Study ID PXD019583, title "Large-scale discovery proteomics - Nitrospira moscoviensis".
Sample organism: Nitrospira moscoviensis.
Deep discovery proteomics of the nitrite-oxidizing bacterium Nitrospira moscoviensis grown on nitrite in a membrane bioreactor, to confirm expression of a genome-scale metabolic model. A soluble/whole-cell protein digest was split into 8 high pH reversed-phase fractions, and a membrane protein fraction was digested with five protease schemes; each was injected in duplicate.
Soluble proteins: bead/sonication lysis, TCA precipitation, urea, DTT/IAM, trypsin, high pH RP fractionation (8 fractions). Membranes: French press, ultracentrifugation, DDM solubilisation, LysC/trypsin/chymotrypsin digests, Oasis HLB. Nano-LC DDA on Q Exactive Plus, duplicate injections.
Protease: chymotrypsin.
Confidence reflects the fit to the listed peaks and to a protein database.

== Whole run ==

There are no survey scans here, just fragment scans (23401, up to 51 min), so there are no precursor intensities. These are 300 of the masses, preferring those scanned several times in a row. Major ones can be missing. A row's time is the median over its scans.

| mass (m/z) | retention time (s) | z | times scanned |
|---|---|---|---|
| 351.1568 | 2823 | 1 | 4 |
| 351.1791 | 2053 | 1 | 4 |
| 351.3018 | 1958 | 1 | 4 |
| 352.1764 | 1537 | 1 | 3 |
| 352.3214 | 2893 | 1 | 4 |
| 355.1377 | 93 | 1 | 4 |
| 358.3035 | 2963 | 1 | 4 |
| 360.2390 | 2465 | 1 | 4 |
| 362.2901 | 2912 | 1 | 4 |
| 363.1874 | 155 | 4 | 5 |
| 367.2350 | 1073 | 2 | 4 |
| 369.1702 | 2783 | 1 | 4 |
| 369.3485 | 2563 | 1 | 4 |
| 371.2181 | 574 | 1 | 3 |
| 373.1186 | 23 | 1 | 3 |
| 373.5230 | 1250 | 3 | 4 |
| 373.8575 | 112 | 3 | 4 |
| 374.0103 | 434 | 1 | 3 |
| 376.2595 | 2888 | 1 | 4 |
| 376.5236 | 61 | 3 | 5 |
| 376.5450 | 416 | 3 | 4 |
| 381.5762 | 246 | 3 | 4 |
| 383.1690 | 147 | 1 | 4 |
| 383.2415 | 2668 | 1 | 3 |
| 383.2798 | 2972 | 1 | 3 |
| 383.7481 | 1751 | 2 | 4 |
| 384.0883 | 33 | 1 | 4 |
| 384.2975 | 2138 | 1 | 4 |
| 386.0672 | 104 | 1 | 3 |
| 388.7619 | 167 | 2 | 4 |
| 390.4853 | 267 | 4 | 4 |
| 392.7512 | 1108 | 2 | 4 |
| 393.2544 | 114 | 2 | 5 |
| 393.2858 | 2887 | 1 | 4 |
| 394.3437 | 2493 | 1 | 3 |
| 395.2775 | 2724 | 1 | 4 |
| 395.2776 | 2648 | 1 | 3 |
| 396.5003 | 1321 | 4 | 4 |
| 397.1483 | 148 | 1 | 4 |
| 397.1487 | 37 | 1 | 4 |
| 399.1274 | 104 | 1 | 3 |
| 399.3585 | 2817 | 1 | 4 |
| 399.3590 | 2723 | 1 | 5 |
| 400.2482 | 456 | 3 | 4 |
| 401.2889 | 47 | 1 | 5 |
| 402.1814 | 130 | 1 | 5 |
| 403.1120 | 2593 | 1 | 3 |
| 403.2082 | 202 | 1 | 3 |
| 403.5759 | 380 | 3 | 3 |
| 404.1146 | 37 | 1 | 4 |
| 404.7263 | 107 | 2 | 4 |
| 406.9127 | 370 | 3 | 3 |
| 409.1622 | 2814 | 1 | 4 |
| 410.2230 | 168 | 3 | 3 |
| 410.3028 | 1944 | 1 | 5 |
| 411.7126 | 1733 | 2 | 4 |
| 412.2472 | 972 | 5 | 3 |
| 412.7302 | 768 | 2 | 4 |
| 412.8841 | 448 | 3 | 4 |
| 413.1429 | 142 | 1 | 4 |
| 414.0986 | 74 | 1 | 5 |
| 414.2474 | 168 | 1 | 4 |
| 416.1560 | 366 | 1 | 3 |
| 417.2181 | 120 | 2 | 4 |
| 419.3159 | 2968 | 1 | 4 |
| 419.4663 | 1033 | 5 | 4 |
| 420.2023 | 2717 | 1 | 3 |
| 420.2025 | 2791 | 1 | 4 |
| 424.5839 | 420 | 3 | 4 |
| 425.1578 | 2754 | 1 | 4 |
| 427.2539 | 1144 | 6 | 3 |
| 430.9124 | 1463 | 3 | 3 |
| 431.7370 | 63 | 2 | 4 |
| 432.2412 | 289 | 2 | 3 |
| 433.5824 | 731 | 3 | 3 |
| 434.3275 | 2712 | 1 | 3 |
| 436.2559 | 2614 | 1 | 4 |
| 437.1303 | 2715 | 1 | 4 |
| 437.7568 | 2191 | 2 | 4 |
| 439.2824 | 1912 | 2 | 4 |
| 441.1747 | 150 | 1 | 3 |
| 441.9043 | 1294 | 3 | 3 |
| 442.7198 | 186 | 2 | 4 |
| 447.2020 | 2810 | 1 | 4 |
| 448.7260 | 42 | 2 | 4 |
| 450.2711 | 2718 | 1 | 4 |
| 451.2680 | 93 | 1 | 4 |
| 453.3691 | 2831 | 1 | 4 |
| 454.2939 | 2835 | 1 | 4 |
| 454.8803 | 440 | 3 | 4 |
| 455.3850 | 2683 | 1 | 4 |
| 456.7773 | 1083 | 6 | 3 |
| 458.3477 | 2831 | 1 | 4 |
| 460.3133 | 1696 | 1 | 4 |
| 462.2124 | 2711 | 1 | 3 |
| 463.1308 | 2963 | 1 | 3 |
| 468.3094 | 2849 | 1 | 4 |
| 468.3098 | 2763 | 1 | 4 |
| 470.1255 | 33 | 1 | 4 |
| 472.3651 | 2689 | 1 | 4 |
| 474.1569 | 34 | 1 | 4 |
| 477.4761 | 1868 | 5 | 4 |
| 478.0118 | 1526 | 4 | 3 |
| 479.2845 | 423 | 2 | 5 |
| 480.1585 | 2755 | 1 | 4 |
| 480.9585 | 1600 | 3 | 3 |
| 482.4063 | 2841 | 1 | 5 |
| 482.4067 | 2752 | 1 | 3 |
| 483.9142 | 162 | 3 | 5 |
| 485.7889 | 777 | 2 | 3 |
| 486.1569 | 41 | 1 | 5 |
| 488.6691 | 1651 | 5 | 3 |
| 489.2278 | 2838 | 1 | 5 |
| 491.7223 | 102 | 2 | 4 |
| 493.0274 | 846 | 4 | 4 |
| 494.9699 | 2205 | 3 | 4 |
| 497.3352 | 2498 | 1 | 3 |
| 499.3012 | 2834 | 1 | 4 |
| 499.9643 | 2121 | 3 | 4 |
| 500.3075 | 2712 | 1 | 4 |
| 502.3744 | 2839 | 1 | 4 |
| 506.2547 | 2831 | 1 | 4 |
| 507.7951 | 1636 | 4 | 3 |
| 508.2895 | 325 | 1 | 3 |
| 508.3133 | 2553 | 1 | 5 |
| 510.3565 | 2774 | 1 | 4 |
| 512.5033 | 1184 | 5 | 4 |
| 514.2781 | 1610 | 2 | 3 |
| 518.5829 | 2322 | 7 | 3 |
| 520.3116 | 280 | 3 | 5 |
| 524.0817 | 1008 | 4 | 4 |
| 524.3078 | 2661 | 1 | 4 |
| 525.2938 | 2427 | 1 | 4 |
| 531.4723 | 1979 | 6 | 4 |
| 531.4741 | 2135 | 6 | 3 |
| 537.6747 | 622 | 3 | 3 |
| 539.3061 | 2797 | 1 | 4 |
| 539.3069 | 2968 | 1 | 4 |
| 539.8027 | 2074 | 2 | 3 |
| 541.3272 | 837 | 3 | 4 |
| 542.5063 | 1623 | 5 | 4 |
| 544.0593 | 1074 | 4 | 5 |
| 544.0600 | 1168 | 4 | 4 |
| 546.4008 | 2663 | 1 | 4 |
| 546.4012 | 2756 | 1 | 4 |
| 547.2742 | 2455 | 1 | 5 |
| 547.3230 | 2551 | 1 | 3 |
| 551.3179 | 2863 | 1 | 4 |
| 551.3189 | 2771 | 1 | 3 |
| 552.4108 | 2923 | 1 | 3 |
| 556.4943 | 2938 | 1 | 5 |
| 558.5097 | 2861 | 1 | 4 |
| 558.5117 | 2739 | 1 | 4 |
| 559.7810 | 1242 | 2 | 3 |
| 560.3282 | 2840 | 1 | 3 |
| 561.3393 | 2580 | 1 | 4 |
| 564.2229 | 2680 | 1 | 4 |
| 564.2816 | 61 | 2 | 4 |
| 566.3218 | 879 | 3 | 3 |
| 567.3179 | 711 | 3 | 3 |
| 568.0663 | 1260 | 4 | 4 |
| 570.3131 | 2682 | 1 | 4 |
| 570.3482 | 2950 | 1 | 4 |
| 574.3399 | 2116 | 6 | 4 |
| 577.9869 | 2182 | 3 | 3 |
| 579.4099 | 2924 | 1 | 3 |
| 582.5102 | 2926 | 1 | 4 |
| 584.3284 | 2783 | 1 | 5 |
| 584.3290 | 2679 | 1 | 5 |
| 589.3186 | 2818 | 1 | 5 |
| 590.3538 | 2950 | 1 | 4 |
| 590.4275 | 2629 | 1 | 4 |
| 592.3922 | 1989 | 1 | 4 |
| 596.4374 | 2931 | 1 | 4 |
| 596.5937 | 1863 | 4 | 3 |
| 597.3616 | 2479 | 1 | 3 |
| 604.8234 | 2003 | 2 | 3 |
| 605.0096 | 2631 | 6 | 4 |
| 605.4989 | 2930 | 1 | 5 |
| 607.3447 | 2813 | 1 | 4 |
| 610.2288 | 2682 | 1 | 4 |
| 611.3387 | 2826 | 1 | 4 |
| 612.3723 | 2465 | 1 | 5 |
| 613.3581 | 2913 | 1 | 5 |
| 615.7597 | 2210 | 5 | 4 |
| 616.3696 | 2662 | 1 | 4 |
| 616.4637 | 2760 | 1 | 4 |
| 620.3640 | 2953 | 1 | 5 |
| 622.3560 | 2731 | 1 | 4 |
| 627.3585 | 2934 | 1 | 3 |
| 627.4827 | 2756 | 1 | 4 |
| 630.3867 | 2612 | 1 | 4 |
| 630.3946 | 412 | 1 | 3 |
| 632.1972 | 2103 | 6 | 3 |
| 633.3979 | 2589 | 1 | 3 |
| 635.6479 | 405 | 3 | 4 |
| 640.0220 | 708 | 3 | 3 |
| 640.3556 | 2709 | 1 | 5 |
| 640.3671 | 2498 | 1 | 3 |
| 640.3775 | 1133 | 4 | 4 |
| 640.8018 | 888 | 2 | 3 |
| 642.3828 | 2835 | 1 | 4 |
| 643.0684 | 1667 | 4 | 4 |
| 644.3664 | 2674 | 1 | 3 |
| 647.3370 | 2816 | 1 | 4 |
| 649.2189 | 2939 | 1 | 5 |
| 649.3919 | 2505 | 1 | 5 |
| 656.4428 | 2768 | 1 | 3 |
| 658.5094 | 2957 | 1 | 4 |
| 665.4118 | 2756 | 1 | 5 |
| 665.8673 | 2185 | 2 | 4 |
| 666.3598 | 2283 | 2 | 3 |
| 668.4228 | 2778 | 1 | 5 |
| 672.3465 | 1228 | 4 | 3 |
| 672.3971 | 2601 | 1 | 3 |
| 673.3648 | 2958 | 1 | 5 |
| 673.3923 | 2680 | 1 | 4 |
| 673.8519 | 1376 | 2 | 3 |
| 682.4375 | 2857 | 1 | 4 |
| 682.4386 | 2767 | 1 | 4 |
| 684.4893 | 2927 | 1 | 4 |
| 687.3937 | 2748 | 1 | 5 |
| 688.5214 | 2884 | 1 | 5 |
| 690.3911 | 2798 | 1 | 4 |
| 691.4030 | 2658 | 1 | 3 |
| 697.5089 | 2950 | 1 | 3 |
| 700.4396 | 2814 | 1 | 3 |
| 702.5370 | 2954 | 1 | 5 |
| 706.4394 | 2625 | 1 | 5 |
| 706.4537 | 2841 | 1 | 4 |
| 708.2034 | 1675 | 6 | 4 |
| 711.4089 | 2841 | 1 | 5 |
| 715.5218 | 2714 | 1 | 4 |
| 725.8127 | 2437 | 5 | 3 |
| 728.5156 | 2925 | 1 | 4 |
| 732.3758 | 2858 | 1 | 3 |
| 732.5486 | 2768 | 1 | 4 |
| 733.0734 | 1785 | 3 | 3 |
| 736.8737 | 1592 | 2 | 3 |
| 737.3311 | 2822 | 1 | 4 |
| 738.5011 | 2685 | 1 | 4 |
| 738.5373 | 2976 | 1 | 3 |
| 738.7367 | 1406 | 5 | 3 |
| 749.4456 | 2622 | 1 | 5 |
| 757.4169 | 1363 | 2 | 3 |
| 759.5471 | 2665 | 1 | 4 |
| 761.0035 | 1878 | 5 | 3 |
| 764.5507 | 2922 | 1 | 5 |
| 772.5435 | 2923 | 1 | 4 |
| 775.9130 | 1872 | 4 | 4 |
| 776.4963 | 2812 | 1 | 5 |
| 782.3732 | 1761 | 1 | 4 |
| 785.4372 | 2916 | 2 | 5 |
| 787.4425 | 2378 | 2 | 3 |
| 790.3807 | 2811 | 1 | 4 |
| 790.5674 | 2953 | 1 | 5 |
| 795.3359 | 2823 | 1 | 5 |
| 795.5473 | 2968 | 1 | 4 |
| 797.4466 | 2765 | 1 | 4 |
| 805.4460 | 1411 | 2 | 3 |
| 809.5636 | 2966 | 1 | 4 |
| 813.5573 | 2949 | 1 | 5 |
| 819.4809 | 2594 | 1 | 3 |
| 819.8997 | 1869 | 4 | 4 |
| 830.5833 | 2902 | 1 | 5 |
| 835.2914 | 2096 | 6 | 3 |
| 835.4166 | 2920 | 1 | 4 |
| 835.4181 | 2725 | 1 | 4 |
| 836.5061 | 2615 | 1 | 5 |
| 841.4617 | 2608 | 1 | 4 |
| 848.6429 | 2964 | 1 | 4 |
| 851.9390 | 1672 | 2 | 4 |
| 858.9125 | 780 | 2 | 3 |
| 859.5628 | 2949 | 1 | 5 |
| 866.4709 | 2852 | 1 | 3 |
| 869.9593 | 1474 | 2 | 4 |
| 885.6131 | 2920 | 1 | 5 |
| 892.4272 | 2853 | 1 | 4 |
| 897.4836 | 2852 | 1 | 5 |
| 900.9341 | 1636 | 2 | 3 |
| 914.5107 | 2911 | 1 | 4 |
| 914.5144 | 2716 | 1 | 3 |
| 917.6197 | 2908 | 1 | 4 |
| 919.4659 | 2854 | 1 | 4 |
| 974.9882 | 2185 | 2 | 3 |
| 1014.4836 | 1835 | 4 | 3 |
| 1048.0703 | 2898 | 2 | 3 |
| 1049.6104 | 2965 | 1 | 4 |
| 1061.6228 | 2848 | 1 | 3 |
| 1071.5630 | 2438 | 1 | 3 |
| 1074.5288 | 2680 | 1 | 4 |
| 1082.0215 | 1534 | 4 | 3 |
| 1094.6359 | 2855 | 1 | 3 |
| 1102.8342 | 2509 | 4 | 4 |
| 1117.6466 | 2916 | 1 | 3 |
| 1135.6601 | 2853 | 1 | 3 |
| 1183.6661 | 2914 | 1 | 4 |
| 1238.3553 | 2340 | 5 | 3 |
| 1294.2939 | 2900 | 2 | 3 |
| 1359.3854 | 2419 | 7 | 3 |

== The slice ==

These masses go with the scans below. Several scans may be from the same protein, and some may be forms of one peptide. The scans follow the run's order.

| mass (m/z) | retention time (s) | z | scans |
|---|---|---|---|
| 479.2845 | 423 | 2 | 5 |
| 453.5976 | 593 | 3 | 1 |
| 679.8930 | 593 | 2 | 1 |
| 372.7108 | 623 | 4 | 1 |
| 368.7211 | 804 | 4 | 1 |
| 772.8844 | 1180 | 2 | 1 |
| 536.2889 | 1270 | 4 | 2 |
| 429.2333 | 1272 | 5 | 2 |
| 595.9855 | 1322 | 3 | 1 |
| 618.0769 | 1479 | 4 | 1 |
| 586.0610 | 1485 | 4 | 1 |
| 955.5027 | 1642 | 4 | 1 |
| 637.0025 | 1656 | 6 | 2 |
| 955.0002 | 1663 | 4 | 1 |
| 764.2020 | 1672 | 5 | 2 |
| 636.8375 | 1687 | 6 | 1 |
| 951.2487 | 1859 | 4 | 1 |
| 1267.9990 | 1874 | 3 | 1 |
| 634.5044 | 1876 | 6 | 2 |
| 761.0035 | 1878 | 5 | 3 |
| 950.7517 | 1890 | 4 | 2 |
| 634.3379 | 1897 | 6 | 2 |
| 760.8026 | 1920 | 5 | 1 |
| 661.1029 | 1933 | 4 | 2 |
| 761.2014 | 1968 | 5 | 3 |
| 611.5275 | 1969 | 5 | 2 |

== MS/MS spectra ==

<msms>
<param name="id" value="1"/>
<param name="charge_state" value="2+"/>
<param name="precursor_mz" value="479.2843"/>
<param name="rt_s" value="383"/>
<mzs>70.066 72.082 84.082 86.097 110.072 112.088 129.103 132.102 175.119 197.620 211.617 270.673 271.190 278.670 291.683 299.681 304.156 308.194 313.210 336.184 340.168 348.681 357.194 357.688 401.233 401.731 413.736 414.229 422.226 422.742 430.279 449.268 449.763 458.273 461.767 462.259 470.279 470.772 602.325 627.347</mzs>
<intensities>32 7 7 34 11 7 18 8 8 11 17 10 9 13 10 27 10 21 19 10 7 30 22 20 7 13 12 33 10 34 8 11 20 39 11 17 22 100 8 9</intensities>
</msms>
Assignment: RRERDLL
Assignment confidence: leaning, 65%
Source protein: OmpA-like domain-containing protein (NITMOv2_2507, A0A0K2GD97), if the peptide is right
Annotation:
86.097: immonium L/I
112.088: immonium R-NH3
132.102: y1
299.681: b4++
313.210: b2
348.681: b5-NH3++
357.194: b5++
401.233: y6++
413.736: b6++
470.279: prec-H2O++
470.772: prec-NH3++
627.347: y5-H2O

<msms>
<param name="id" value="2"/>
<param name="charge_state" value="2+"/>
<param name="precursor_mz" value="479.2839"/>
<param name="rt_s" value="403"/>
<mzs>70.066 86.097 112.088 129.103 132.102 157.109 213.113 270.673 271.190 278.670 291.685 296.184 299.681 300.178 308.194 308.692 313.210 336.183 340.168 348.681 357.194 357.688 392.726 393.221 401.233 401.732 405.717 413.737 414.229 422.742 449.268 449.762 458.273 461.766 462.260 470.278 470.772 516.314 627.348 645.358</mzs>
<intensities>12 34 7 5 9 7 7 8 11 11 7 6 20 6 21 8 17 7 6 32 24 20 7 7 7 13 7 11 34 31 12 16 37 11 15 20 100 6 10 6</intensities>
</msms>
Assignment: RRERDLL
Assignment confidence: fairly confident, 95%
Source protein: OmpA-like domain-containing protein (NITMOv2_2507, A0A0K2GD97)
Annotation:
86.097: immonium L/I
112.088: immonium R-NH3
132.102: y1
296.184: b2-NH3
299.681: b4++
313.210: b2
348.681: b5-NH3++
357.194: b5++
401.233: y6++
413.737: b6++
470.278: prec-H2O++
470.772: prec-NH3++
516.314: y4
627.348: y5-H2O
645.358: y5

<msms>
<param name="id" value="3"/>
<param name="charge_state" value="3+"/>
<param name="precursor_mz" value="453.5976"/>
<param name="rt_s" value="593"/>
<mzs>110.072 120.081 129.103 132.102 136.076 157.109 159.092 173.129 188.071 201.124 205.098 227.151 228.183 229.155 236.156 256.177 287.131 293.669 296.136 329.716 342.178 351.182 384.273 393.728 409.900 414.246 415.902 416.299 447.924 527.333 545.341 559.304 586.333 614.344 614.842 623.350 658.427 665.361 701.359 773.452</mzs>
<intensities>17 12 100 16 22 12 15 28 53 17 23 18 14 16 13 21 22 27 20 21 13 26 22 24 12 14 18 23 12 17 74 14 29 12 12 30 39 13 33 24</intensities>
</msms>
Assignment: RVKSDDLERKL
Assignment confidence: confident, 99%
Source protein: OmpA-like domain-containing protein (NITMOv2_2507, A0A0K2GD97)
Annotation:
120.081: b2-NH3++
132.102: y1
227.151: b4-H2O++
228.183: a2
236.156: b4++
256.177: b2
293.669: b5++
329.716: y5++
342.178: b6-H2O++
351.182: b6++
384.273: b3
414.246: internal-ERK
416.299: y3
447.924: prec-NH3+++
527.333: y4-H2O
545.341: y4
586.333: b5
614.344: b10++
614.842: b10++ 13C
658.427: y5
701.359: b6
773.452: y6

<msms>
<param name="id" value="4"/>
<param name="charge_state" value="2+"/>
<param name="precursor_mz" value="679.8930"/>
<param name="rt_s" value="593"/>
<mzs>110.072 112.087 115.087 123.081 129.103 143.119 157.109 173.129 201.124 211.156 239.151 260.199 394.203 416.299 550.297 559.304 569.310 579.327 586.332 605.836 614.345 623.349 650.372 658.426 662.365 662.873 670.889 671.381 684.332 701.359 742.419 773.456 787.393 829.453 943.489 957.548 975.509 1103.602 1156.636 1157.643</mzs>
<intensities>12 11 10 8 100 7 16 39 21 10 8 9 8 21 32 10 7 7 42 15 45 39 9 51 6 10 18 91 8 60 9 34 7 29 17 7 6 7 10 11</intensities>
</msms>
Same neutral mass as scan 3, at another charge and at about the same time. The peaks in common include that scan's b5, b6, b10++, y3, y5 and y6.
Assignment: RVKSDDLERKL
Assignment confidence: confident, 99%
Source protein: OmpA-like domain-containing protein (NITMOv2_2507, A0A0K2GD97)
Annotation:
112.087: immonium R-NH3
239.151: b2-NH3
260.199: y2
416.299: y3
550.297: b9++
569.310: b5-NH3
586.332: b5
605.836: b10-NH3++
614.345: b10++
658.426: y5
670.889: prec-H2O++
671.381: prec-NH3++
684.332: b6-NH3
701.359: b6
773.456: y6
943.489: b8
975.509: y8
1103.602: y9

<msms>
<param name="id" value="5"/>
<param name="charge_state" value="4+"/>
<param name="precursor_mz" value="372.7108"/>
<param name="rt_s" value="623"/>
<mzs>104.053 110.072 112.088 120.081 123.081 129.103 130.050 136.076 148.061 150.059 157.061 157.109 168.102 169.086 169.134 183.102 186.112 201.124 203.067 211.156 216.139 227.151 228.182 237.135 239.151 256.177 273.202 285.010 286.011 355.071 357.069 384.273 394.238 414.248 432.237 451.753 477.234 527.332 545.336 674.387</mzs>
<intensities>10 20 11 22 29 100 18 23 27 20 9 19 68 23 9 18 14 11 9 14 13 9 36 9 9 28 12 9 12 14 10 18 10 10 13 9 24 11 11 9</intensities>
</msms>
Relative to scan 3, the neutral mass is about 129.04 Da heavier. Shared peaks include that scan's b2 and b3. Shifted by that mass, divided by the ion's charge: scan 3's y3 to 545.336 (y4 here), y4 to 674.387 (y5 here), y5++ to 394.238 (y6++ here).
Assignment: RVKSDDLERKLE
Assignment confidence: confident, 99%
Source protein: OmpA-like domain-containing protein (NITMOv2_2507, A0A0K2GD97)
Annotation:
112.088: immonium R-NH3
130.050: y1-H2O
148.061: y1
227.151: b4-H2O++
228.182: a2
239.151: b2-NH3
256.177: b2
384.273: b3
394.238: y6++
414.248: internal-ERK
451.753: y7++
527.332: y4-H2O
545.336: y4
674.387: y5

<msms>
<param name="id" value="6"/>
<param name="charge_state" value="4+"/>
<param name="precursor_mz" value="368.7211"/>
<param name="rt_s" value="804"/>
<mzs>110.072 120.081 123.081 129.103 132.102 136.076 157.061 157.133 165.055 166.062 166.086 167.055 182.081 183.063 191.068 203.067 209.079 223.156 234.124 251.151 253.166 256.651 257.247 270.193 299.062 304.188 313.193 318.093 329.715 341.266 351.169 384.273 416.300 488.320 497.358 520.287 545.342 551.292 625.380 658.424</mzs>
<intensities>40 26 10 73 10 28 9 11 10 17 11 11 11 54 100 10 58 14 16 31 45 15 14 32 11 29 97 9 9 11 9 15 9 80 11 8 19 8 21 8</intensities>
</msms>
Compared with scan 3, the neutral mass is about 113.08 Da heavier. The peaks in common include that scan's y1, y3, y4, y5 and y5++. Shifted by that mass: that scan's b3 to 497.358 (b4 here).
Assignment: LRVKSDDLERKL
Assignment confidence: confident, 99%
Source protein: OmpA-like domain-containing protein (NITMOv2_2507, A0A0K2GD97)
Annotation:
132.102: y1
253.166: b2-NH3
270.193: b2
329.715: y5++
341.266: a3
416.300: y3
497.358: b4
545.342: y4
658.424: y5

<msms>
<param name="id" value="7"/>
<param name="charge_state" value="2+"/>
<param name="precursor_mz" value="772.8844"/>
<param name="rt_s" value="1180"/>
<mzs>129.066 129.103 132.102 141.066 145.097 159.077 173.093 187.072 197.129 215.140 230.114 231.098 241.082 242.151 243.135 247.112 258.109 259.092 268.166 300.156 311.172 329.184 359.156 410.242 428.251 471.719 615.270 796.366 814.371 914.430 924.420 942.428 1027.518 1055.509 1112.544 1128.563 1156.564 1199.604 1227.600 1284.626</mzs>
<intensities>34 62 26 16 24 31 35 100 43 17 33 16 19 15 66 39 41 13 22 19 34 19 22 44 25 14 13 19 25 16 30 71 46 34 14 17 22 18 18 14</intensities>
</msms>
Assignment: EEEARQAQITAGEL
Assignment confidence: confident, 99%
Source protein: OmpA-like domain-containing protein (NITMOv2_2507, A0A0K2GD97)
Annotation:
132.102: y1
230.114: internal-TAG
231.098: a2
241.082: b2-H2O
243.135: y2-H2O
258.109: internal-AGE
259.092: b2
300.156: y3-H2O
359.156: internal-TAGE
471.719: b8++
615.270: b5
796.366: b7-H2O
814.371: b7
914.430: a8
924.420: b8-H2O
942.428: b8
1027.518: a9
1055.509: b9
1128.563: a10
1156.564: b10
1199.604: a11
1227.600: b11
1284.626: b12

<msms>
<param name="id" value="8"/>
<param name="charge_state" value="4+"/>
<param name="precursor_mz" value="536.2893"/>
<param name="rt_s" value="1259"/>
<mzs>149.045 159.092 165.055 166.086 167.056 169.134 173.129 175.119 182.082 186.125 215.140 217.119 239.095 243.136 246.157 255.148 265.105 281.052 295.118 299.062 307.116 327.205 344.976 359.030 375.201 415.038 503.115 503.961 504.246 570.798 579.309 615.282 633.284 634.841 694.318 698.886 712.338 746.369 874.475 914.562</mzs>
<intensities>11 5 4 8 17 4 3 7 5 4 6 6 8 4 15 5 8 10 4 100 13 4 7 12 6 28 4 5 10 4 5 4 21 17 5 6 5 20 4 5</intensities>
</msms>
Assignment: AGQRRLEEEAKKLEEEAR
Assignment confidence: fairly confident, 90%
Source protein: OmpA-like domain-containing protein (NITMOv2_2507, A0A0K2GD97)
Annotation:
175.119: y1
246.157: y2
375.201: y3
503.961: b13+++
504.246: y4
570.798: b10++
615.282: y5-H2O
633.284: y5
634.841: b11++
698.886: b12++
746.369: y6
874.475: y7

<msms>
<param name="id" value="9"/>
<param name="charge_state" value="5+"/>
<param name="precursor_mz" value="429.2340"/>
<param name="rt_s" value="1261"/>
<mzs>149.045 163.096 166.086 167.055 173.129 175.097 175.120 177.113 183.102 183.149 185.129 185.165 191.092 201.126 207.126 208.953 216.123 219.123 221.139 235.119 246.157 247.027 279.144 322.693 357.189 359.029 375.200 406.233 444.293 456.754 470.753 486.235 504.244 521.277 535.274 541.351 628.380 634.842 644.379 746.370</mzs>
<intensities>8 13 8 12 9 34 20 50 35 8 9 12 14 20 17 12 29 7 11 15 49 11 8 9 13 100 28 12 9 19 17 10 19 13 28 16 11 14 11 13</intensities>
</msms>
The same neutral mass as scan 8, at another charge and at about the same time. Shared peaks include that scan's b11++, y1, y2, y3, y4 and y6.
Assignment: AGQRRLEEEAKKLEEEAR
Assignment confidence: confident, 99%
Source protein: OmpA-like domain-containing protein (NITMOv2_2507, A0A0K2GD97)
Annotation:
175.120: y1
246.157: y2
357.189: b9+++
375.200: y3
406.233: b7++
470.753: b8++
486.235: y4-H2O
504.244: y4
535.274: b9++
634.842: b11++
746.370: y6

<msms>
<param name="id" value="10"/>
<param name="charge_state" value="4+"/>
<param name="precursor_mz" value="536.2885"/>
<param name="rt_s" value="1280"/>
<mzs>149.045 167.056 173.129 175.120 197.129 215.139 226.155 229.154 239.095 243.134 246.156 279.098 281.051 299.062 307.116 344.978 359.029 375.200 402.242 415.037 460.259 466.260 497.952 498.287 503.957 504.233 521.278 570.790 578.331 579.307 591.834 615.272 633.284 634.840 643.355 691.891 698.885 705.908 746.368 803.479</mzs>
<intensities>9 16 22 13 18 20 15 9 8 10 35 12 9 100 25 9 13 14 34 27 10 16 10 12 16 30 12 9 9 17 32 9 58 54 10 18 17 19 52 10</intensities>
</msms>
The same precursor as scan 8 and at about the same time. Shared peaks include scan 8's b11++, b12++, b13+++, y1, y2, y3, y5 and y6.
Assignment: AGQRRLEEEAKKLEEEAR
Assignment confidence: fairly confident, 90%
Source protein: OmpA-like domain-containing protein (NITMOv2_2507, A0A0K2GD97)
Annotation:
175.120: y1
246.156: y2
375.200: y3
466.260: b12+++
498.287: internal-GQRR
503.957: b13+++
570.790: b10++
615.272: y5-H2O
633.284: y5
634.840: b11++
698.885: b12++
746.368: y6

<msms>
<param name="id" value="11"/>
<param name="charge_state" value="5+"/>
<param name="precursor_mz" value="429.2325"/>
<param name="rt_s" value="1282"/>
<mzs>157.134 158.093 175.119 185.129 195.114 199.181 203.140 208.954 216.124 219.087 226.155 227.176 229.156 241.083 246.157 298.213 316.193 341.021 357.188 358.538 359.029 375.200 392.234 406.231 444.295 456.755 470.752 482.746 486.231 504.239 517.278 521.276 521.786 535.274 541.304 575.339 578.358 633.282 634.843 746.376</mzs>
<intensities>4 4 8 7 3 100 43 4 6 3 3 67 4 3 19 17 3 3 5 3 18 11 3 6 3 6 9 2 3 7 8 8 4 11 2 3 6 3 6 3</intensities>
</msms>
The same neutral mass as scan 10, at another charge and at about the same time. The peaks in common include scan 10's b11++, y1, y2, y3, y5 and y6.
Assignment: AGQRRLEEEAKKLEEEAR
Assignment confidence: confident, 99%
Source protein: OmpA-like domain-containing protein (NITMOv2_2507, A0A0K2GD97)
Annotation:
158.093: y1-NH3
175.119: y1
246.157: y2
357.188: b9+++
358.538: y9+++
375.200: y3
406.231: b7++
470.752: b8++
486.231: y4-H2O
504.239: y4
535.274: b9++
633.282: y5
634.843: b11++
746.376: y6

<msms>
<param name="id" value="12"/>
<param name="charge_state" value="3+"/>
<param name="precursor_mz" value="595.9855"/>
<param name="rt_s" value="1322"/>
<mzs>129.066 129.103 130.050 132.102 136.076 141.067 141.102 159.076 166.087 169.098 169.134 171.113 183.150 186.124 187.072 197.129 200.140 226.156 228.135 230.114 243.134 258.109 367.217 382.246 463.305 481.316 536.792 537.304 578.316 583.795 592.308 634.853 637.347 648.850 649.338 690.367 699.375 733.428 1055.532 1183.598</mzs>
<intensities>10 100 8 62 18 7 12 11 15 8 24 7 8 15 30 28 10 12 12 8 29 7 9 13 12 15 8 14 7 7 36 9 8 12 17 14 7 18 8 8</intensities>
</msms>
Assignment: KLEEEARQAQITAGEL
Assignment confidence: fairly confident, 90%
Source protein: OmpA-like domain-containing protein (NITMOv2_2507, A0A0K2GD97)
Annotation:
132.102: y1
230.114: internal-TAG
243.134: y2-H2O
258.109: internal-AGE
583.795: b10-NH3++
592.308: b10++
648.850: b11++
690.367: b12-H2O++
699.375: b12++

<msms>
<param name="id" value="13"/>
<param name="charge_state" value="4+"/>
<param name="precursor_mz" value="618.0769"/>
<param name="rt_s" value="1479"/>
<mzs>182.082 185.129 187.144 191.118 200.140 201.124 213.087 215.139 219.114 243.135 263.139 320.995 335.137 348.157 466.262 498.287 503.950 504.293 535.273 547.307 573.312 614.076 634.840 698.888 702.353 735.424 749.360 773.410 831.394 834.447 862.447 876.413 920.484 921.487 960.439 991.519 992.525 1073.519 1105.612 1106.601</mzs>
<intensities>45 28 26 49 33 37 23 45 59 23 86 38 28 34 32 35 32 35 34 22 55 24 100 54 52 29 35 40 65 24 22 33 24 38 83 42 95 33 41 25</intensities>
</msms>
Compared with scan 9, the neutral mass is about 327.14 Da heavier. Shared peaks include scan 9's b9++ and b11++. Shifted by that mass: that scan's y2 to 573.312 (y5 here), y3 to 702.353 (y6 here), y4 to 831.394 (y7 here), y6 to 1073.519 (y9 here).
Assignment: AGQRRLEEEAKKLEEEARQAQ
Assignment confidence: fairly confident, 90%
Source protein: OmpA-like domain-containing protein (NITMOv2_2507, A0A0K2GD97)
Annotation:
466.262: b12+++
498.287: internal-GQRR
503.950: b13+++
535.273: b9++
573.312: y5
634.840: b11++
698.888: b12++
702.353: y6
831.394: y7
960.439: y8
1073.519: y9

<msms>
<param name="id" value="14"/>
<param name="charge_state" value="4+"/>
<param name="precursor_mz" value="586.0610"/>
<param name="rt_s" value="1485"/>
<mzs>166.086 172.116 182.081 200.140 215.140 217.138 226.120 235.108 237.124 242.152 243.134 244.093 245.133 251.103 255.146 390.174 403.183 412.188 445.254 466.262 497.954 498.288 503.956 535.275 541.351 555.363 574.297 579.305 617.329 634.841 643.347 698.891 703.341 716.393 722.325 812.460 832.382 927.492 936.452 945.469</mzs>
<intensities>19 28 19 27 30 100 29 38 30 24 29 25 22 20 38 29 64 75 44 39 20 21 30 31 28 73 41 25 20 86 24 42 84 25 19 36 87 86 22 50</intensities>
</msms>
Compared with scan 13, the neutral mass is about 128.06 Da lighter. Shared peaks include that scan's b9++, b11++, b12++, b12+++ and b13+++. Shifted by that mass: that scan's y5 to 445.254 (y4 here), y6 to 574.297 (y5 here), y7 to 703.341 (y6 here), y8 to 832.382 (y7 here), y9 to 945.469 (y8 here).
Assignment: AGQRRLEEEAKKLEEEARQA
Assignment confidence: fairly confident, 90%
Source protein: OmpA-like domain-containing protein (NITMOv2_2507, A0A0K2GD97)
Annotation:
445.254: y4
466.262: b12+++
498.288: internal-GQRR
503.956: b13+++
535.275: b9++
574.297: y5
634.841: b11++
698.891: b12++
703.341: y6
832.382: y7
945.469: y8

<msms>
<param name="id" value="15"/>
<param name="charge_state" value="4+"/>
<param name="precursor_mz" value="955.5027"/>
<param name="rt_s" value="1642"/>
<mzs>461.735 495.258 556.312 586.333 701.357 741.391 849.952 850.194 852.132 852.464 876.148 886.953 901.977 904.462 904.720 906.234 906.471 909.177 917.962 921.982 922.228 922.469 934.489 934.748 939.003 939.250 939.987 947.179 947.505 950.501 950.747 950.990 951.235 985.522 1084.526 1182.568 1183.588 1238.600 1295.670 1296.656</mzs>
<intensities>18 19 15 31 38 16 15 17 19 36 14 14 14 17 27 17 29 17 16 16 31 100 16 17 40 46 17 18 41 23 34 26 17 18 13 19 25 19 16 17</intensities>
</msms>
Assignment: RVKSDDLERKLETARQESAAAAKAVDDANKQM[Oxidation]AAL as its M+3 isotope
Assignment confidence: tentative, 60%
Source protein: OmpA-like domain-containing protein (NITMOv2_2507, A0A0K2GD97), if the peptide is right
Annotation:
586.333: b5
701.357: b6
852.132: b23+++
852.464: b23+++ 13C
906.471: y26+++
947.179: b26+++
947.505: b26+++ 13C
950.501: prec-NH3++++
950.747: prec-NH3++++ 13C
950.990: prec-NH3++++ 13C2
951.235: prec-NH3++++ 13C3
985.522: b27+++
1238.600: y24++

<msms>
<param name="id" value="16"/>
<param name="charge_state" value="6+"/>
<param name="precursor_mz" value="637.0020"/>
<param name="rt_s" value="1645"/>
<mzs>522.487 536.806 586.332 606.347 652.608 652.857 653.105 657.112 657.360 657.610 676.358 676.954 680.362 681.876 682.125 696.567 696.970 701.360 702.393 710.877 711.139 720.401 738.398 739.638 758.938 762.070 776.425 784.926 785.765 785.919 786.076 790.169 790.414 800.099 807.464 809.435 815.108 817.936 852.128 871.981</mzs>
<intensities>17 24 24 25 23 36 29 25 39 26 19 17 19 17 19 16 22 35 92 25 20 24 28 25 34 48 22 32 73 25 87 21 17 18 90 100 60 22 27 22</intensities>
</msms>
Assignment: RVKSDDLERKLETARQESAAAAKAVDDANKQM[Oxidation]AAL as its M+1 isotope
Assignment confidence: doubtful, 30%
Source protein: OmpA-like domain-containing protein (NITMOv2_2507, A0A0K2GD97), if the peptide is right
Annotation:
586.332: b5
701.360: b6
738.398: b19+++
762.070: b20+++
785.765: b21+++
785.919: b13++
809.435: b22+++
852.128: b23+++

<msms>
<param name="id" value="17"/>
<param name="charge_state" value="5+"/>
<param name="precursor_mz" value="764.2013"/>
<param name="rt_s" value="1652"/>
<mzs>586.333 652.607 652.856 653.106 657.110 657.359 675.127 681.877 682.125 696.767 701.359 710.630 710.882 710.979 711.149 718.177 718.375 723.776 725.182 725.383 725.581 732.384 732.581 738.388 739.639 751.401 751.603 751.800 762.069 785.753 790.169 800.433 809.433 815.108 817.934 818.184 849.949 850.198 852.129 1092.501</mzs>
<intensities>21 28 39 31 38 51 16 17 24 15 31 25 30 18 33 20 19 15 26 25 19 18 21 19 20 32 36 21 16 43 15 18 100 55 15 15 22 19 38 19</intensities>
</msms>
Assignment: RVKSDDLERKLETARQESAAAAKAVDDANKQM[Oxidation]AAL as its M+1 isotope
Assignment confidence: tentative, 60%
Source protein: OmpA-like domain-containing protein (NITMOv2_2507, A0A0K2GD97), if the peptide is right
Annotation:
586.333: b5
701.359: b6
738.388: b19+++
762.069: b20+++
785.753: b21+++
809.433: b22+++
852.129: b23+++
1092.501: y10

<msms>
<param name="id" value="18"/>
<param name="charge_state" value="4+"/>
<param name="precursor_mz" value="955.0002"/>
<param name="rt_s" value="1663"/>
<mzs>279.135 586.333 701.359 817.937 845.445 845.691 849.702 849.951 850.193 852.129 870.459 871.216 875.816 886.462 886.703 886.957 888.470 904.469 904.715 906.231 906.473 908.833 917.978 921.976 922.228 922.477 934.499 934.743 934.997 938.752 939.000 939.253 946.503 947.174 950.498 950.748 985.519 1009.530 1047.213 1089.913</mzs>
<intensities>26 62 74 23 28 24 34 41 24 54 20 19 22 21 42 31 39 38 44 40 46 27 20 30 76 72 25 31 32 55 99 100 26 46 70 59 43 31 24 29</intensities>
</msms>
Assignment: RVKSDDLERKLETARQESAAAAKAVDDANKQM[Oxidation]AAL as its M+1 isotope
Assignment confidence: fairly confident, 85%
Source protein: OmpA-like domain-containing protein (NITMOv2_2507, A0A0K2GD97)
Annotation:
586.333: b5
701.359: b6
852.129: b23+++
875.816: b24+++
906.473: y26+++
908.833: b25+++
938.752: prec-CH4SO++++
939.000: prec-CH4SO++++ 13C
939.253: prec-CH4SO++++ 13C2
947.174: b26+++
950.498: prec-NH3++++
950.748: prec-NH3++++ 13C
985.519: b27+++
1047.213: b29+++
1089.913: b30+++

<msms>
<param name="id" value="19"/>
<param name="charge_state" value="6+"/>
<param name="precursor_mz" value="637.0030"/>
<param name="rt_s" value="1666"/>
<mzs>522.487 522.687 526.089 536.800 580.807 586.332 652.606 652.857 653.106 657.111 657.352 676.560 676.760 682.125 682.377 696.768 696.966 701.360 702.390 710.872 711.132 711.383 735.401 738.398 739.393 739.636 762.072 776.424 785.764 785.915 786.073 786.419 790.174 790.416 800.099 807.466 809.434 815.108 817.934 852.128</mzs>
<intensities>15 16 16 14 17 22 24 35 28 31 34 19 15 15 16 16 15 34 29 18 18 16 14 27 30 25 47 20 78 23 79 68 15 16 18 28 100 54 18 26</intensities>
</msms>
Assignment: RVKSDDLERKLETARQESAAAAKAVDDANKQM[Oxidation]AAL as its M+1 isotope
Assignment confidence: tentative, 50%
Source protein: OmpA-like domain-containing protein (NITMOv2_2507, A0A0K2GD97), if the peptide is right
Annotation:
586.332: b5
701.360: b6
735.401: b12++
738.398: b19+++
762.072: b20+++
785.764: b21+++
809.434: b22+++
852.128: b23+++

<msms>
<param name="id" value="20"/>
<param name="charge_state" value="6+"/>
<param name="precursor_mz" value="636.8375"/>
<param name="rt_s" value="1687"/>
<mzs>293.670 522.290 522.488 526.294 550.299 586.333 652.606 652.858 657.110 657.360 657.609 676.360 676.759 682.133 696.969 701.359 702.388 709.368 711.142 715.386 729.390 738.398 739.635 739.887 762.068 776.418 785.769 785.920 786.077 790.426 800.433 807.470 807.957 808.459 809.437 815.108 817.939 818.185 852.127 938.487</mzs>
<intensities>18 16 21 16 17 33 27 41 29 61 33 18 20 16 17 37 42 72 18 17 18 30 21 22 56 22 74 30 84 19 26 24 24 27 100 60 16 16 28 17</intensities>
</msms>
Against scan 4, this peptide measures about 2457.21 Da heavier. Shared peaks include that scan's b5, b6 and b9++.
Assignment: RVKSDDLERKLETARQESAAAAKAVDDANKQM[Oxidation]AAL
Assignment confidence: tentative, 60%
Source protein: OmpA-like domain-containing protein (NITMOv2_2507, A0A0K2GD97), if the peptide is right
Annotation:
293.670: b5++
550.299: b9++
586.333: b5
701.359: b6
738.398: b19+++
762.068: b20+++
785.920: b13++
809.437: b22+++
852.127: b23+++

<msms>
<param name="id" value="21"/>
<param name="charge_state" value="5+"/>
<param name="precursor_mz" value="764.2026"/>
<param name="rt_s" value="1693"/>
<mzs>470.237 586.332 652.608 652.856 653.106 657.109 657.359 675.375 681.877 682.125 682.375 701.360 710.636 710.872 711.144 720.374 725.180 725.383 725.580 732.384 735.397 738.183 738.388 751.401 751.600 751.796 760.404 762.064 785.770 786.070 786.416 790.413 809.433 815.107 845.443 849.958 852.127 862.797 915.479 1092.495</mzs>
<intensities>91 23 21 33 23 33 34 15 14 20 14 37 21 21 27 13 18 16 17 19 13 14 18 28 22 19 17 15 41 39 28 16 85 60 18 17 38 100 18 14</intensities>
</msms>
Assignment: RVKSDDLERKLETARQESAAAAKAVDDANKQM[Oxidation]AAL as its M+1 isotope
Assignment confidence: tentative, 60%
Source protein: OmpA-like domain-containing protein (NITMOv2_2507, A0A0K2GD97), if the peptide is right
Annotation:
586.332: b5
701.360: b6
735.397: b12++
738.388: b19+++
760.404: prec-H2O^5
762.064: b20+++
809.433: b22+++
852.127: b23+++
1092.495: y10

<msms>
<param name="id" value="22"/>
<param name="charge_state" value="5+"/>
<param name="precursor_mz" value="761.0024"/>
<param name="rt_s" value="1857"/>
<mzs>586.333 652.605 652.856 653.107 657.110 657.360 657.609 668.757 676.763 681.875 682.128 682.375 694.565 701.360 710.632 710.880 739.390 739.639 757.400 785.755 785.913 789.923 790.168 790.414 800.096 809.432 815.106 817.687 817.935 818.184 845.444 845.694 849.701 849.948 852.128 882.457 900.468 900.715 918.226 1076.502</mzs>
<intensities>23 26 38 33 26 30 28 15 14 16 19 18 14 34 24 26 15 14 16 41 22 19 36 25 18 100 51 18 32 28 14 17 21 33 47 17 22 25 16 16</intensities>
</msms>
Assignment: RVKSDDLERKLETARQESAAAAKAVDDANKQMAAL as its M+1 isotope
Assignment confidence: tentative, 60%
Source protein: OmpA-like domain-containing protein (NITMOv2_2507, A0A0K2GD97), if the peptide is right
Annotation:
586.333: b5
701.360: b6
757.400: prec-NH3^5
785.755: b21+++
809.432: b22+++
852.128: b23+++
1076.502: y10

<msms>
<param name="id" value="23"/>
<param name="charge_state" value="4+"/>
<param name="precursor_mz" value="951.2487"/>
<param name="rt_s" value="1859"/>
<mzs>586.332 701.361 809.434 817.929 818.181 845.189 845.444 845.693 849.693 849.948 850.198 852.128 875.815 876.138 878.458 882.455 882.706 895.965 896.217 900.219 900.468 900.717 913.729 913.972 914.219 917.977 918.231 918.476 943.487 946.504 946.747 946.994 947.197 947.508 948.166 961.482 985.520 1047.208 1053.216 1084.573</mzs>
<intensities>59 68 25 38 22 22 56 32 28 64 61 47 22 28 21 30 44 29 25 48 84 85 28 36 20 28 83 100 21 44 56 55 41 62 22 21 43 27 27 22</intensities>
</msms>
Assignment: RVKSDDLERKLETARQ[Deamidated]ESAAAAKAVDDANKQMAAL as its M+1 isotope
Assignment confidence: doubtful, 30%
Other candidates: RVKSDDLERKLETARQESAAAAKAVDDANKQMAAL as its M+2 isotope [doubtful, 20%]; RVKSDDLERKLETARQESAAAAKAVDDAN[Deamidated]KQMAAL as its M+1 isotope [doubtful, 10%]
The 1 Da shift has two readings: isotope or deamidation.
Source protein: OmpA-like domain-containing protein (NITMOv2_2507, A0A0K2GD97), if the peptide is right
Annotation for the leading candidate:
586.332: b5
701.361: b6
876.138: b24+++
943.487: b8
946.504: prec-H2O++++
946.747: prec-NH3++++
946.994: prec-NH3++++ 13C
947.508: b26+++
961.482: y9

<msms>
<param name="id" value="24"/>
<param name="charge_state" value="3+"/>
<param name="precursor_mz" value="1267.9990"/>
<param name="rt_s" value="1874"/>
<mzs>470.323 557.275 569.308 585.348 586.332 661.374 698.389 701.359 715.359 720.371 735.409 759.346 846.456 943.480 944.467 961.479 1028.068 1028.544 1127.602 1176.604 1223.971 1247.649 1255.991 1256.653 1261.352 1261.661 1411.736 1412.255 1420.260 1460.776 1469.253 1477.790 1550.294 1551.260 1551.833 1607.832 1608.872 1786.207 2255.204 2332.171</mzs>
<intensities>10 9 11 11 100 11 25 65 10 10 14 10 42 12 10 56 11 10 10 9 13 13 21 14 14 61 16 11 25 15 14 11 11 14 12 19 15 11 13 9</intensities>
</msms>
Assignment: RVKSDDLERKLETARQESAAAAKAVDDANKQMAAL as its M+2 isotope
Assignment confidence: tentative, 60%
Source protein: OmpA-like domain-containing protein (NITMOv2_2507, A0A0K2GD97), if the peptide is right
Annotation:
569.308: b5-NH3
586.332: b5
661.374: y6
701.359: b6
735.409: b12++
846.456: y8
943.480: b8
944.467: y9-NH3
961.479: y9
1028.068: b17++
1261.661: prec-NH3+++
1411.736: b26-NH3++
1420.260: b26++
1469.253: b27-NH3++
1477.790: b27++
1607.832: y30++

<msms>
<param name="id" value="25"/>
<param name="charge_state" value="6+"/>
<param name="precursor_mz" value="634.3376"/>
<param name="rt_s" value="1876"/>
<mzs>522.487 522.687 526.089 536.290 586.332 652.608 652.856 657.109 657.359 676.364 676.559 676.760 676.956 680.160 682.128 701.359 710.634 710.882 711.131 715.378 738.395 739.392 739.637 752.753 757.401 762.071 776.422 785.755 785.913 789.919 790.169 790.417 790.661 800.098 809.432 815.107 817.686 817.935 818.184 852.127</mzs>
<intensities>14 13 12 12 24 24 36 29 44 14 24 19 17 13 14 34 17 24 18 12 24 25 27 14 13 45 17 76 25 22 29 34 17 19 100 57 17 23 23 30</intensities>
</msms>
Assignment: RVKSDDLERKLETARQESAAAAKAVDDANKQMAAL as its M+1 isotope
Assignment confidence: tentative, 50%
Source protein: OmpA-like domain-containing protein (NITMOv2_2507, A0A0K2GD97), if the peptide is right
Annotation:
586.332: b5
701.359: b6
738.395: b19+++
762.071: b20+++
785.755: b21+++
809.432: b22+++
852.127: b23+++

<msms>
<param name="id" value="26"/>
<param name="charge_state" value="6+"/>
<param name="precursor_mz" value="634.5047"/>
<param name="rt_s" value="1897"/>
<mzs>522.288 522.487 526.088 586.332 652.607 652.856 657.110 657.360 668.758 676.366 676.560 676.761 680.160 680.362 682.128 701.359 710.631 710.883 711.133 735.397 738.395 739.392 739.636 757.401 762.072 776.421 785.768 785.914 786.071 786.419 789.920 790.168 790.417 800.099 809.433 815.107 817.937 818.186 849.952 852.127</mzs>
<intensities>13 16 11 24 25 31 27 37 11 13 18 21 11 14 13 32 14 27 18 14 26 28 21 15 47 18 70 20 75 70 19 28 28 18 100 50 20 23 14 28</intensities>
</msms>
Assignment: RVKSDDLERKLETARQESAAAAKAVDDANKQMAAL as its M+2 isotope
Assignment confidence: tentative, 60%
Source protein: OmpA-like domain-containing protein (NITMOv2_2507, A0A0K2GD97), if the peptide is right
Annotation:
586.332: b5
701.359: b6
738.395: b19+++
762.072: b20+++
809.433: b22+++
852.127: b23+++

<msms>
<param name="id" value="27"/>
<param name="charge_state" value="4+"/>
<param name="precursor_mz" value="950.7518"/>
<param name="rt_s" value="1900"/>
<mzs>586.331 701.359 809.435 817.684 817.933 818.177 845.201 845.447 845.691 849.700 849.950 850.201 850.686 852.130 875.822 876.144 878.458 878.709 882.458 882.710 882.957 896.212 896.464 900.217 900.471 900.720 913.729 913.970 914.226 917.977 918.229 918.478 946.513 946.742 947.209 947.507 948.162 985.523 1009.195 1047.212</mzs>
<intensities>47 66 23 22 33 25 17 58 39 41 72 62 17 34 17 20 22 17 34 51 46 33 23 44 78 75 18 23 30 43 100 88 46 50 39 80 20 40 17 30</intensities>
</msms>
Assignment: RVKSDDLERKLETARQESAAAAKAVDDANKQMAAL
Assignment confidence: tentative, 60%
Source protein: OmpA-like domain-containing protein (NITMOv2_2507, A0A0K2GD97), if the peptide is right
Annotation:
586.331: b5
701.359: b6
809.435: b22+++
852.130: b23+++
985.523: b27+++
1009.195: b28+++
1047.212: b29+++

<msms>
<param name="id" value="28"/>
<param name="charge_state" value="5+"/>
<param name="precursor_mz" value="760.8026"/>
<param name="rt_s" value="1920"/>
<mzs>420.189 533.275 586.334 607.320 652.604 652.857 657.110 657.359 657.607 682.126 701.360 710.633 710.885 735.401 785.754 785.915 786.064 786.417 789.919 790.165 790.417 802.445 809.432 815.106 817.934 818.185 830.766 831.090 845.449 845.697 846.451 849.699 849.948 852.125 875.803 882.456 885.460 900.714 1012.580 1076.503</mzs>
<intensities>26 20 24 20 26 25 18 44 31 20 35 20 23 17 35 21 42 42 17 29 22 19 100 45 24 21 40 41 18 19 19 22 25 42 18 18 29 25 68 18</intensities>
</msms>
Assignment: RVKSDDLERKLETARQESAAAAKAVDDANKQMAAL
Assignment confidence: fairly confident, 90%
Source protein: OmpA-like domain-containing protein (NITMOv2_2507, A0A0K2GD97)
Annotation:
533.275: y5
586.334: b5
701.360: b6
735.401: b12++
785.754: b21+++
809.432: b22+++
846.451: y8
852.125: b23+++
875.803: b24+++
1076.503: y10

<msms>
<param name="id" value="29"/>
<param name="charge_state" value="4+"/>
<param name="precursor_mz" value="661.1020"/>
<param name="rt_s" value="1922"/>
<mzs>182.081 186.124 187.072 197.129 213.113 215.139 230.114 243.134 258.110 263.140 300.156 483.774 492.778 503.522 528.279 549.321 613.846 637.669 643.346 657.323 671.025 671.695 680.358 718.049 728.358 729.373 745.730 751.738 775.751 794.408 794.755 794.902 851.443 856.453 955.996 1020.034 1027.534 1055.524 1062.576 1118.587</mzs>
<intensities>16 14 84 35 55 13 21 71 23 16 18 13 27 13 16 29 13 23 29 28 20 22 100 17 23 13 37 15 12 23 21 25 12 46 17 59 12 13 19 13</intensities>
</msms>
Assignment: RLEEEAKKLEEEARQAQITAGEL
Assignment confidence: confident, 99%
Source protein: OmpA-like domain-containing protein (NITMOv2_2507, A0A0K2GD97)
Annotation:
187.072: internal-GE
197.129: internal-IT-H2O
215.139: internal-IT
230.114: internal-TAG
243.134: y2-H2O
258.110: internal-AGE
300.156: y3-H2O
483.774: b8-H2O++
492.778: b8++
528.279: b4
549.321: b9++
613.846: b10++
637.669: b16+++
657.323: b5
680.358: b17+++
718.049: b18+++
728.358: b6
751.738: b19+++
856.453: b7
955.996: b16++
1020.034: b17++
1118.587: b19-NH3++

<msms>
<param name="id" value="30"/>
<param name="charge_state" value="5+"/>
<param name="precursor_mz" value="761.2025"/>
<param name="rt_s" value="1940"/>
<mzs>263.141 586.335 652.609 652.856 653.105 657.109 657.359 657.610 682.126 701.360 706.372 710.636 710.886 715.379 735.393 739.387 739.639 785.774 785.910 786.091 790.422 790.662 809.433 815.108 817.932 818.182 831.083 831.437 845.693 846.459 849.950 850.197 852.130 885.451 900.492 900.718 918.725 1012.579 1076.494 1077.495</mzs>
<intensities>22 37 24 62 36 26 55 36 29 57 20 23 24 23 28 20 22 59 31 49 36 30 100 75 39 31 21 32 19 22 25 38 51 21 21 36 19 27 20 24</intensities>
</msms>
Assignment: RVKSDDLERKLETARQESAAAAKAVDDANKQMAAL as its M+2 isotope
Assignment confidence: tentative, 55%
Source protein: OmpA-like domain-containing protein (NITMOv2_2507, A0A0K2GD97), if the peptide is right
Annotation:
586.335: b5
701.360: b6
785.910: y16-NH3++
809.433: b22+++
846.459: y8
852.130: b23+++
1076.494: y10
1077.495: y10 13C

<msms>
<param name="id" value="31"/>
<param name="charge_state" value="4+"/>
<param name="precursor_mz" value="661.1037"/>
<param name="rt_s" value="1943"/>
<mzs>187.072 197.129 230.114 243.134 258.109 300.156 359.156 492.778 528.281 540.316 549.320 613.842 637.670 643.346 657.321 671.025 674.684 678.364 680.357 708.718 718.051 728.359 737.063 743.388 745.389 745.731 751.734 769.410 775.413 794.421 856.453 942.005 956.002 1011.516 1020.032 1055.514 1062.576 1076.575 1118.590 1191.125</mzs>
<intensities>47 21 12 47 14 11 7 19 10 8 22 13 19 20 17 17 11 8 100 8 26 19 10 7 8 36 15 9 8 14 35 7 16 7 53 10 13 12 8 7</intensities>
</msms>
Same precursor as scan 29 and at about the same time. Shared peaks include scan 29's b9++, b10++, b16++, b16+++, b17++, b17+++, b18+++ and b19+++.
Assignment: RLEEEAKKLEEEARQAQITAGEL
Assignment confidence: confident, 99%
Source protein: OmpA-like domain-containing protein (NITMOv2_2507, A0A0K2GD97)
Annotation:
187.072: internal-GE
230.114: internal-TAG
243.134: y2-H2O
258.109: internal-AGE
300.156: y3-H2O
359.156: internal-TAGE
492.778: b8++
528.281: b4
540.316: b9-H2O++
549.320: b9++
613.842: b10++
637.670: b16+++
657.321: b5
678.364: b11++
680.357: b17+++
718.051: b18+++
728.359: b6
751.734: b19+++
775.413: b20+++
794.421: b21+++
856.453: b7
956.002: b16++
1011.516: b17-NH3++
1020.032: b17++
1076.575: b18++
1118.590: b19-NH3++
1191.125: b21++

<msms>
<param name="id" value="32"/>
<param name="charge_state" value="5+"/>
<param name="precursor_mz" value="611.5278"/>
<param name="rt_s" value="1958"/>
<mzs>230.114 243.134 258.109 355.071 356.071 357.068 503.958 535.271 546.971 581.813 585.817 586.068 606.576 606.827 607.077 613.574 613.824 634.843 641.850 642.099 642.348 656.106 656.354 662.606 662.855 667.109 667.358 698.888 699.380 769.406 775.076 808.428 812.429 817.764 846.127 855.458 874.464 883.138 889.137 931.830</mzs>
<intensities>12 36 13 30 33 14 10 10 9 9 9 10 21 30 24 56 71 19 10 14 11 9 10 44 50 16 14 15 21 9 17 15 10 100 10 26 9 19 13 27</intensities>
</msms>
Against scan 31, this peptide measures about 412.22 Da heavier. Shifted by that mass, divided by the ion's charge: that scan's b8++ to 698.888 (b12++ here), b16+++ to 775.076 (b20+++ here), b17+++ to 817.764 (b21+++ here), b18+++ to 855.458 (b22+++ here), b19+++ to 889.137 (b23+++ here).
Assignment: AGQRRLEEEAKKLEEEARQAQITAGEL
Assignment confidence: fairly confident, 90%
Source protein: OmpA-like domain-containing protein (NITMOv2_2507, A0A0K2GD97)
Annotation:
230.114: internal-TAG
243.134: y2-H2O
258.109: internal-AGE
503.958: b13+++
535.271: b9++
546.971: b14+++
634.843: b11++
698.888: b12++
775.076: b20+++
817.764: b21+++
855.458: b22+++
889.137: b23+++
931.830: b25+++

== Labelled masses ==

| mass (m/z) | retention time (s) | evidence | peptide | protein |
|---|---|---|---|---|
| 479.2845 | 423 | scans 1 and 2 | RRERDLL | OmpA-like domain-containing protein (A0A0K2GD97) |
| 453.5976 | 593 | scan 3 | RVKSDDLERKL | OmpA-like domain-containing protein (A0A0K2GD97) |
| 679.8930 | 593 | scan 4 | RVKSDDLERKL | OmpA-like domain-containing protein (A0A0K2GD97) |
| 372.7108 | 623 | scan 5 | RVKSDDLERKLE | OmpA-like domain-containing protein (A0A0K2GD97) |
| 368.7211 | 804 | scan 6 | LRVKSDDLERKL | OmpA-like domain-containing protein (A0A0K2GD97) |
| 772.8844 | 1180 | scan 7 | EEEARQAQITAGEL | OmpA-like domain-containing protein (A0A0K2GD97) |
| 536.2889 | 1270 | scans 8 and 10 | AGQRRLEEEAKKLEEEAR | OmpA-like domain-containing protein (A0A0K2GD97) |
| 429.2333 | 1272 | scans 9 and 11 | AGQRRLEEEAKKLEEEAR | OmpA-like domain-containing protein (A0A0K2GD97) |
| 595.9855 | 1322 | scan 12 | KLEEEARQAQITAGEL | OmpA-like domain-containing protein (A0A0K2GD97) |
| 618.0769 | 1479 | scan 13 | AGQRRLEEEAKKLEEEARQAQ | OmpA-like domain-containing protein (A0A0K2GD97) |
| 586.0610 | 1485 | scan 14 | AGQRRLEEEAKKLEEEARQA | OmpA-like domain-containing protein (A0A0K2GD97) |
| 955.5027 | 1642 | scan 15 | RVKSDDLERKLETARQESAAAAKAVDDANKQM[Oxidation]AAL as its M+3 isotope (uncertain) | OmpA-like domain-containing protein (A0A0K2GD97), if the peptide is right |
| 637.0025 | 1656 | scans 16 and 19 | RVKSDDLERKLETARQESAAAAKAVDDANKQM[Oxidation]AAL as its M+1 isotope (uncertain) | OmpA-like domain-containing protein (A0A0K2GD97), if the peptide is right |
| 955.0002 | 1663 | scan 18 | RVKSDDLERKLETARQESAAAAKAVDDANKQM[Oxidation]AAL as its M+1 isotope | OmpA-like domain-containing protein (A0A0K2GD97) |
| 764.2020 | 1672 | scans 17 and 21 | RVKSDDLERKLETARQESAAAAKAVDDANKQM[Oxidation]AAL as its M+1 isotope (uncertain) | OmpA-like domain-containing protein (A0A0K2GD97), if the peptide is right |
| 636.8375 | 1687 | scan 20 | RVKSDDLERKLETARQESAAAAKAVDDANKQM[Oxidation]AAL (uncertain) | OmpA-like domain-containing protein (A0A0K2GD97), if the peptide is right |
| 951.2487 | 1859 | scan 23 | RVKSDDLERKLETARQ[Deamidated]ESAAAAKAVDDANKQMAAL as its M+1 isotope (only a guess) | OmpA-like domain-containing protein (A0A0K2GD97), if the peptide is right |
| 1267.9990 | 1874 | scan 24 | RVKSDDLERKLETARQESAAAAKAVDDANKQMAAL as its M+2 isotope (uncertain) | OmpA-like domain-containing protein (A0A0K2GD97), if the peptide is right |
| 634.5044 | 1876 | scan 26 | RVKSDDLERKLETARQESAAAAKAVDDANKQMAAL as its M+2 isotope (uncertain) | OmpA-like domain-containing protein (A0A0K2GD97), if the peptide is right |
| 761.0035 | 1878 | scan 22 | RVKSDDLERKLETARQESAAAAKAVDDANKQMAAL as its M+1 isotope (uncertain) | OmpA-like domain-containing protein (A0A0K2GD97), if the peptide is right |
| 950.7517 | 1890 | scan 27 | RVKSDDLERKLETARQESAAAAKAVDDANKQMAAL (uncertain) | OmpA-like domain-containing protein (A0A0K2GD97), if the peptide is right |
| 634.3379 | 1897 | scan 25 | RVKSDDLERKLETARQESAAAAKAVDDANKQMAAL as its M+1 isotope (uncertain) | OmpA-like domain-containing protein (A0A0K2GD97), if the peptide is right |
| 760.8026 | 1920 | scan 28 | RVKSDDLERKLETARQESAAAAKAVDDANKQMAAL | OmpA-like domain-containing protein (A0A0K2GD97) |
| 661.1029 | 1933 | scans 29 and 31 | RLEEEAKKLEEEARQAQITAGEL | OmpA-like domain-containing protein (A0A0K2GD97) |
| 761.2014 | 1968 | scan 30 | RVKSDDLERKLETARQESAAAAKAVDDANKQMAAL as its M+2 isotope (uncertain) | OmpA-like domain-containing protein (A0A0K2GD97), if the peptide is right |
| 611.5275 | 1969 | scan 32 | AGQRRLEEEAKKLEEEARQAQITAGEL | OmpA-like domain-containing protein (A0A0K2GD97) |

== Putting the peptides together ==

- Scans 2, 3, 4, 5, 6, 7, 8, 9, 10, 11, 12, 13, 14, 18, 28, 29, 31 and 32: 12 peptides of OmpA-like domain-containing protein (NITMOv2_2507, A0A0K2GD97). These scans cover residues 94-162 of its 513 residues. Scans 1, 15, 16, 17, 19, 20, 21, 22, 23, 24, 25, 26, 27 and 30 may belong here too.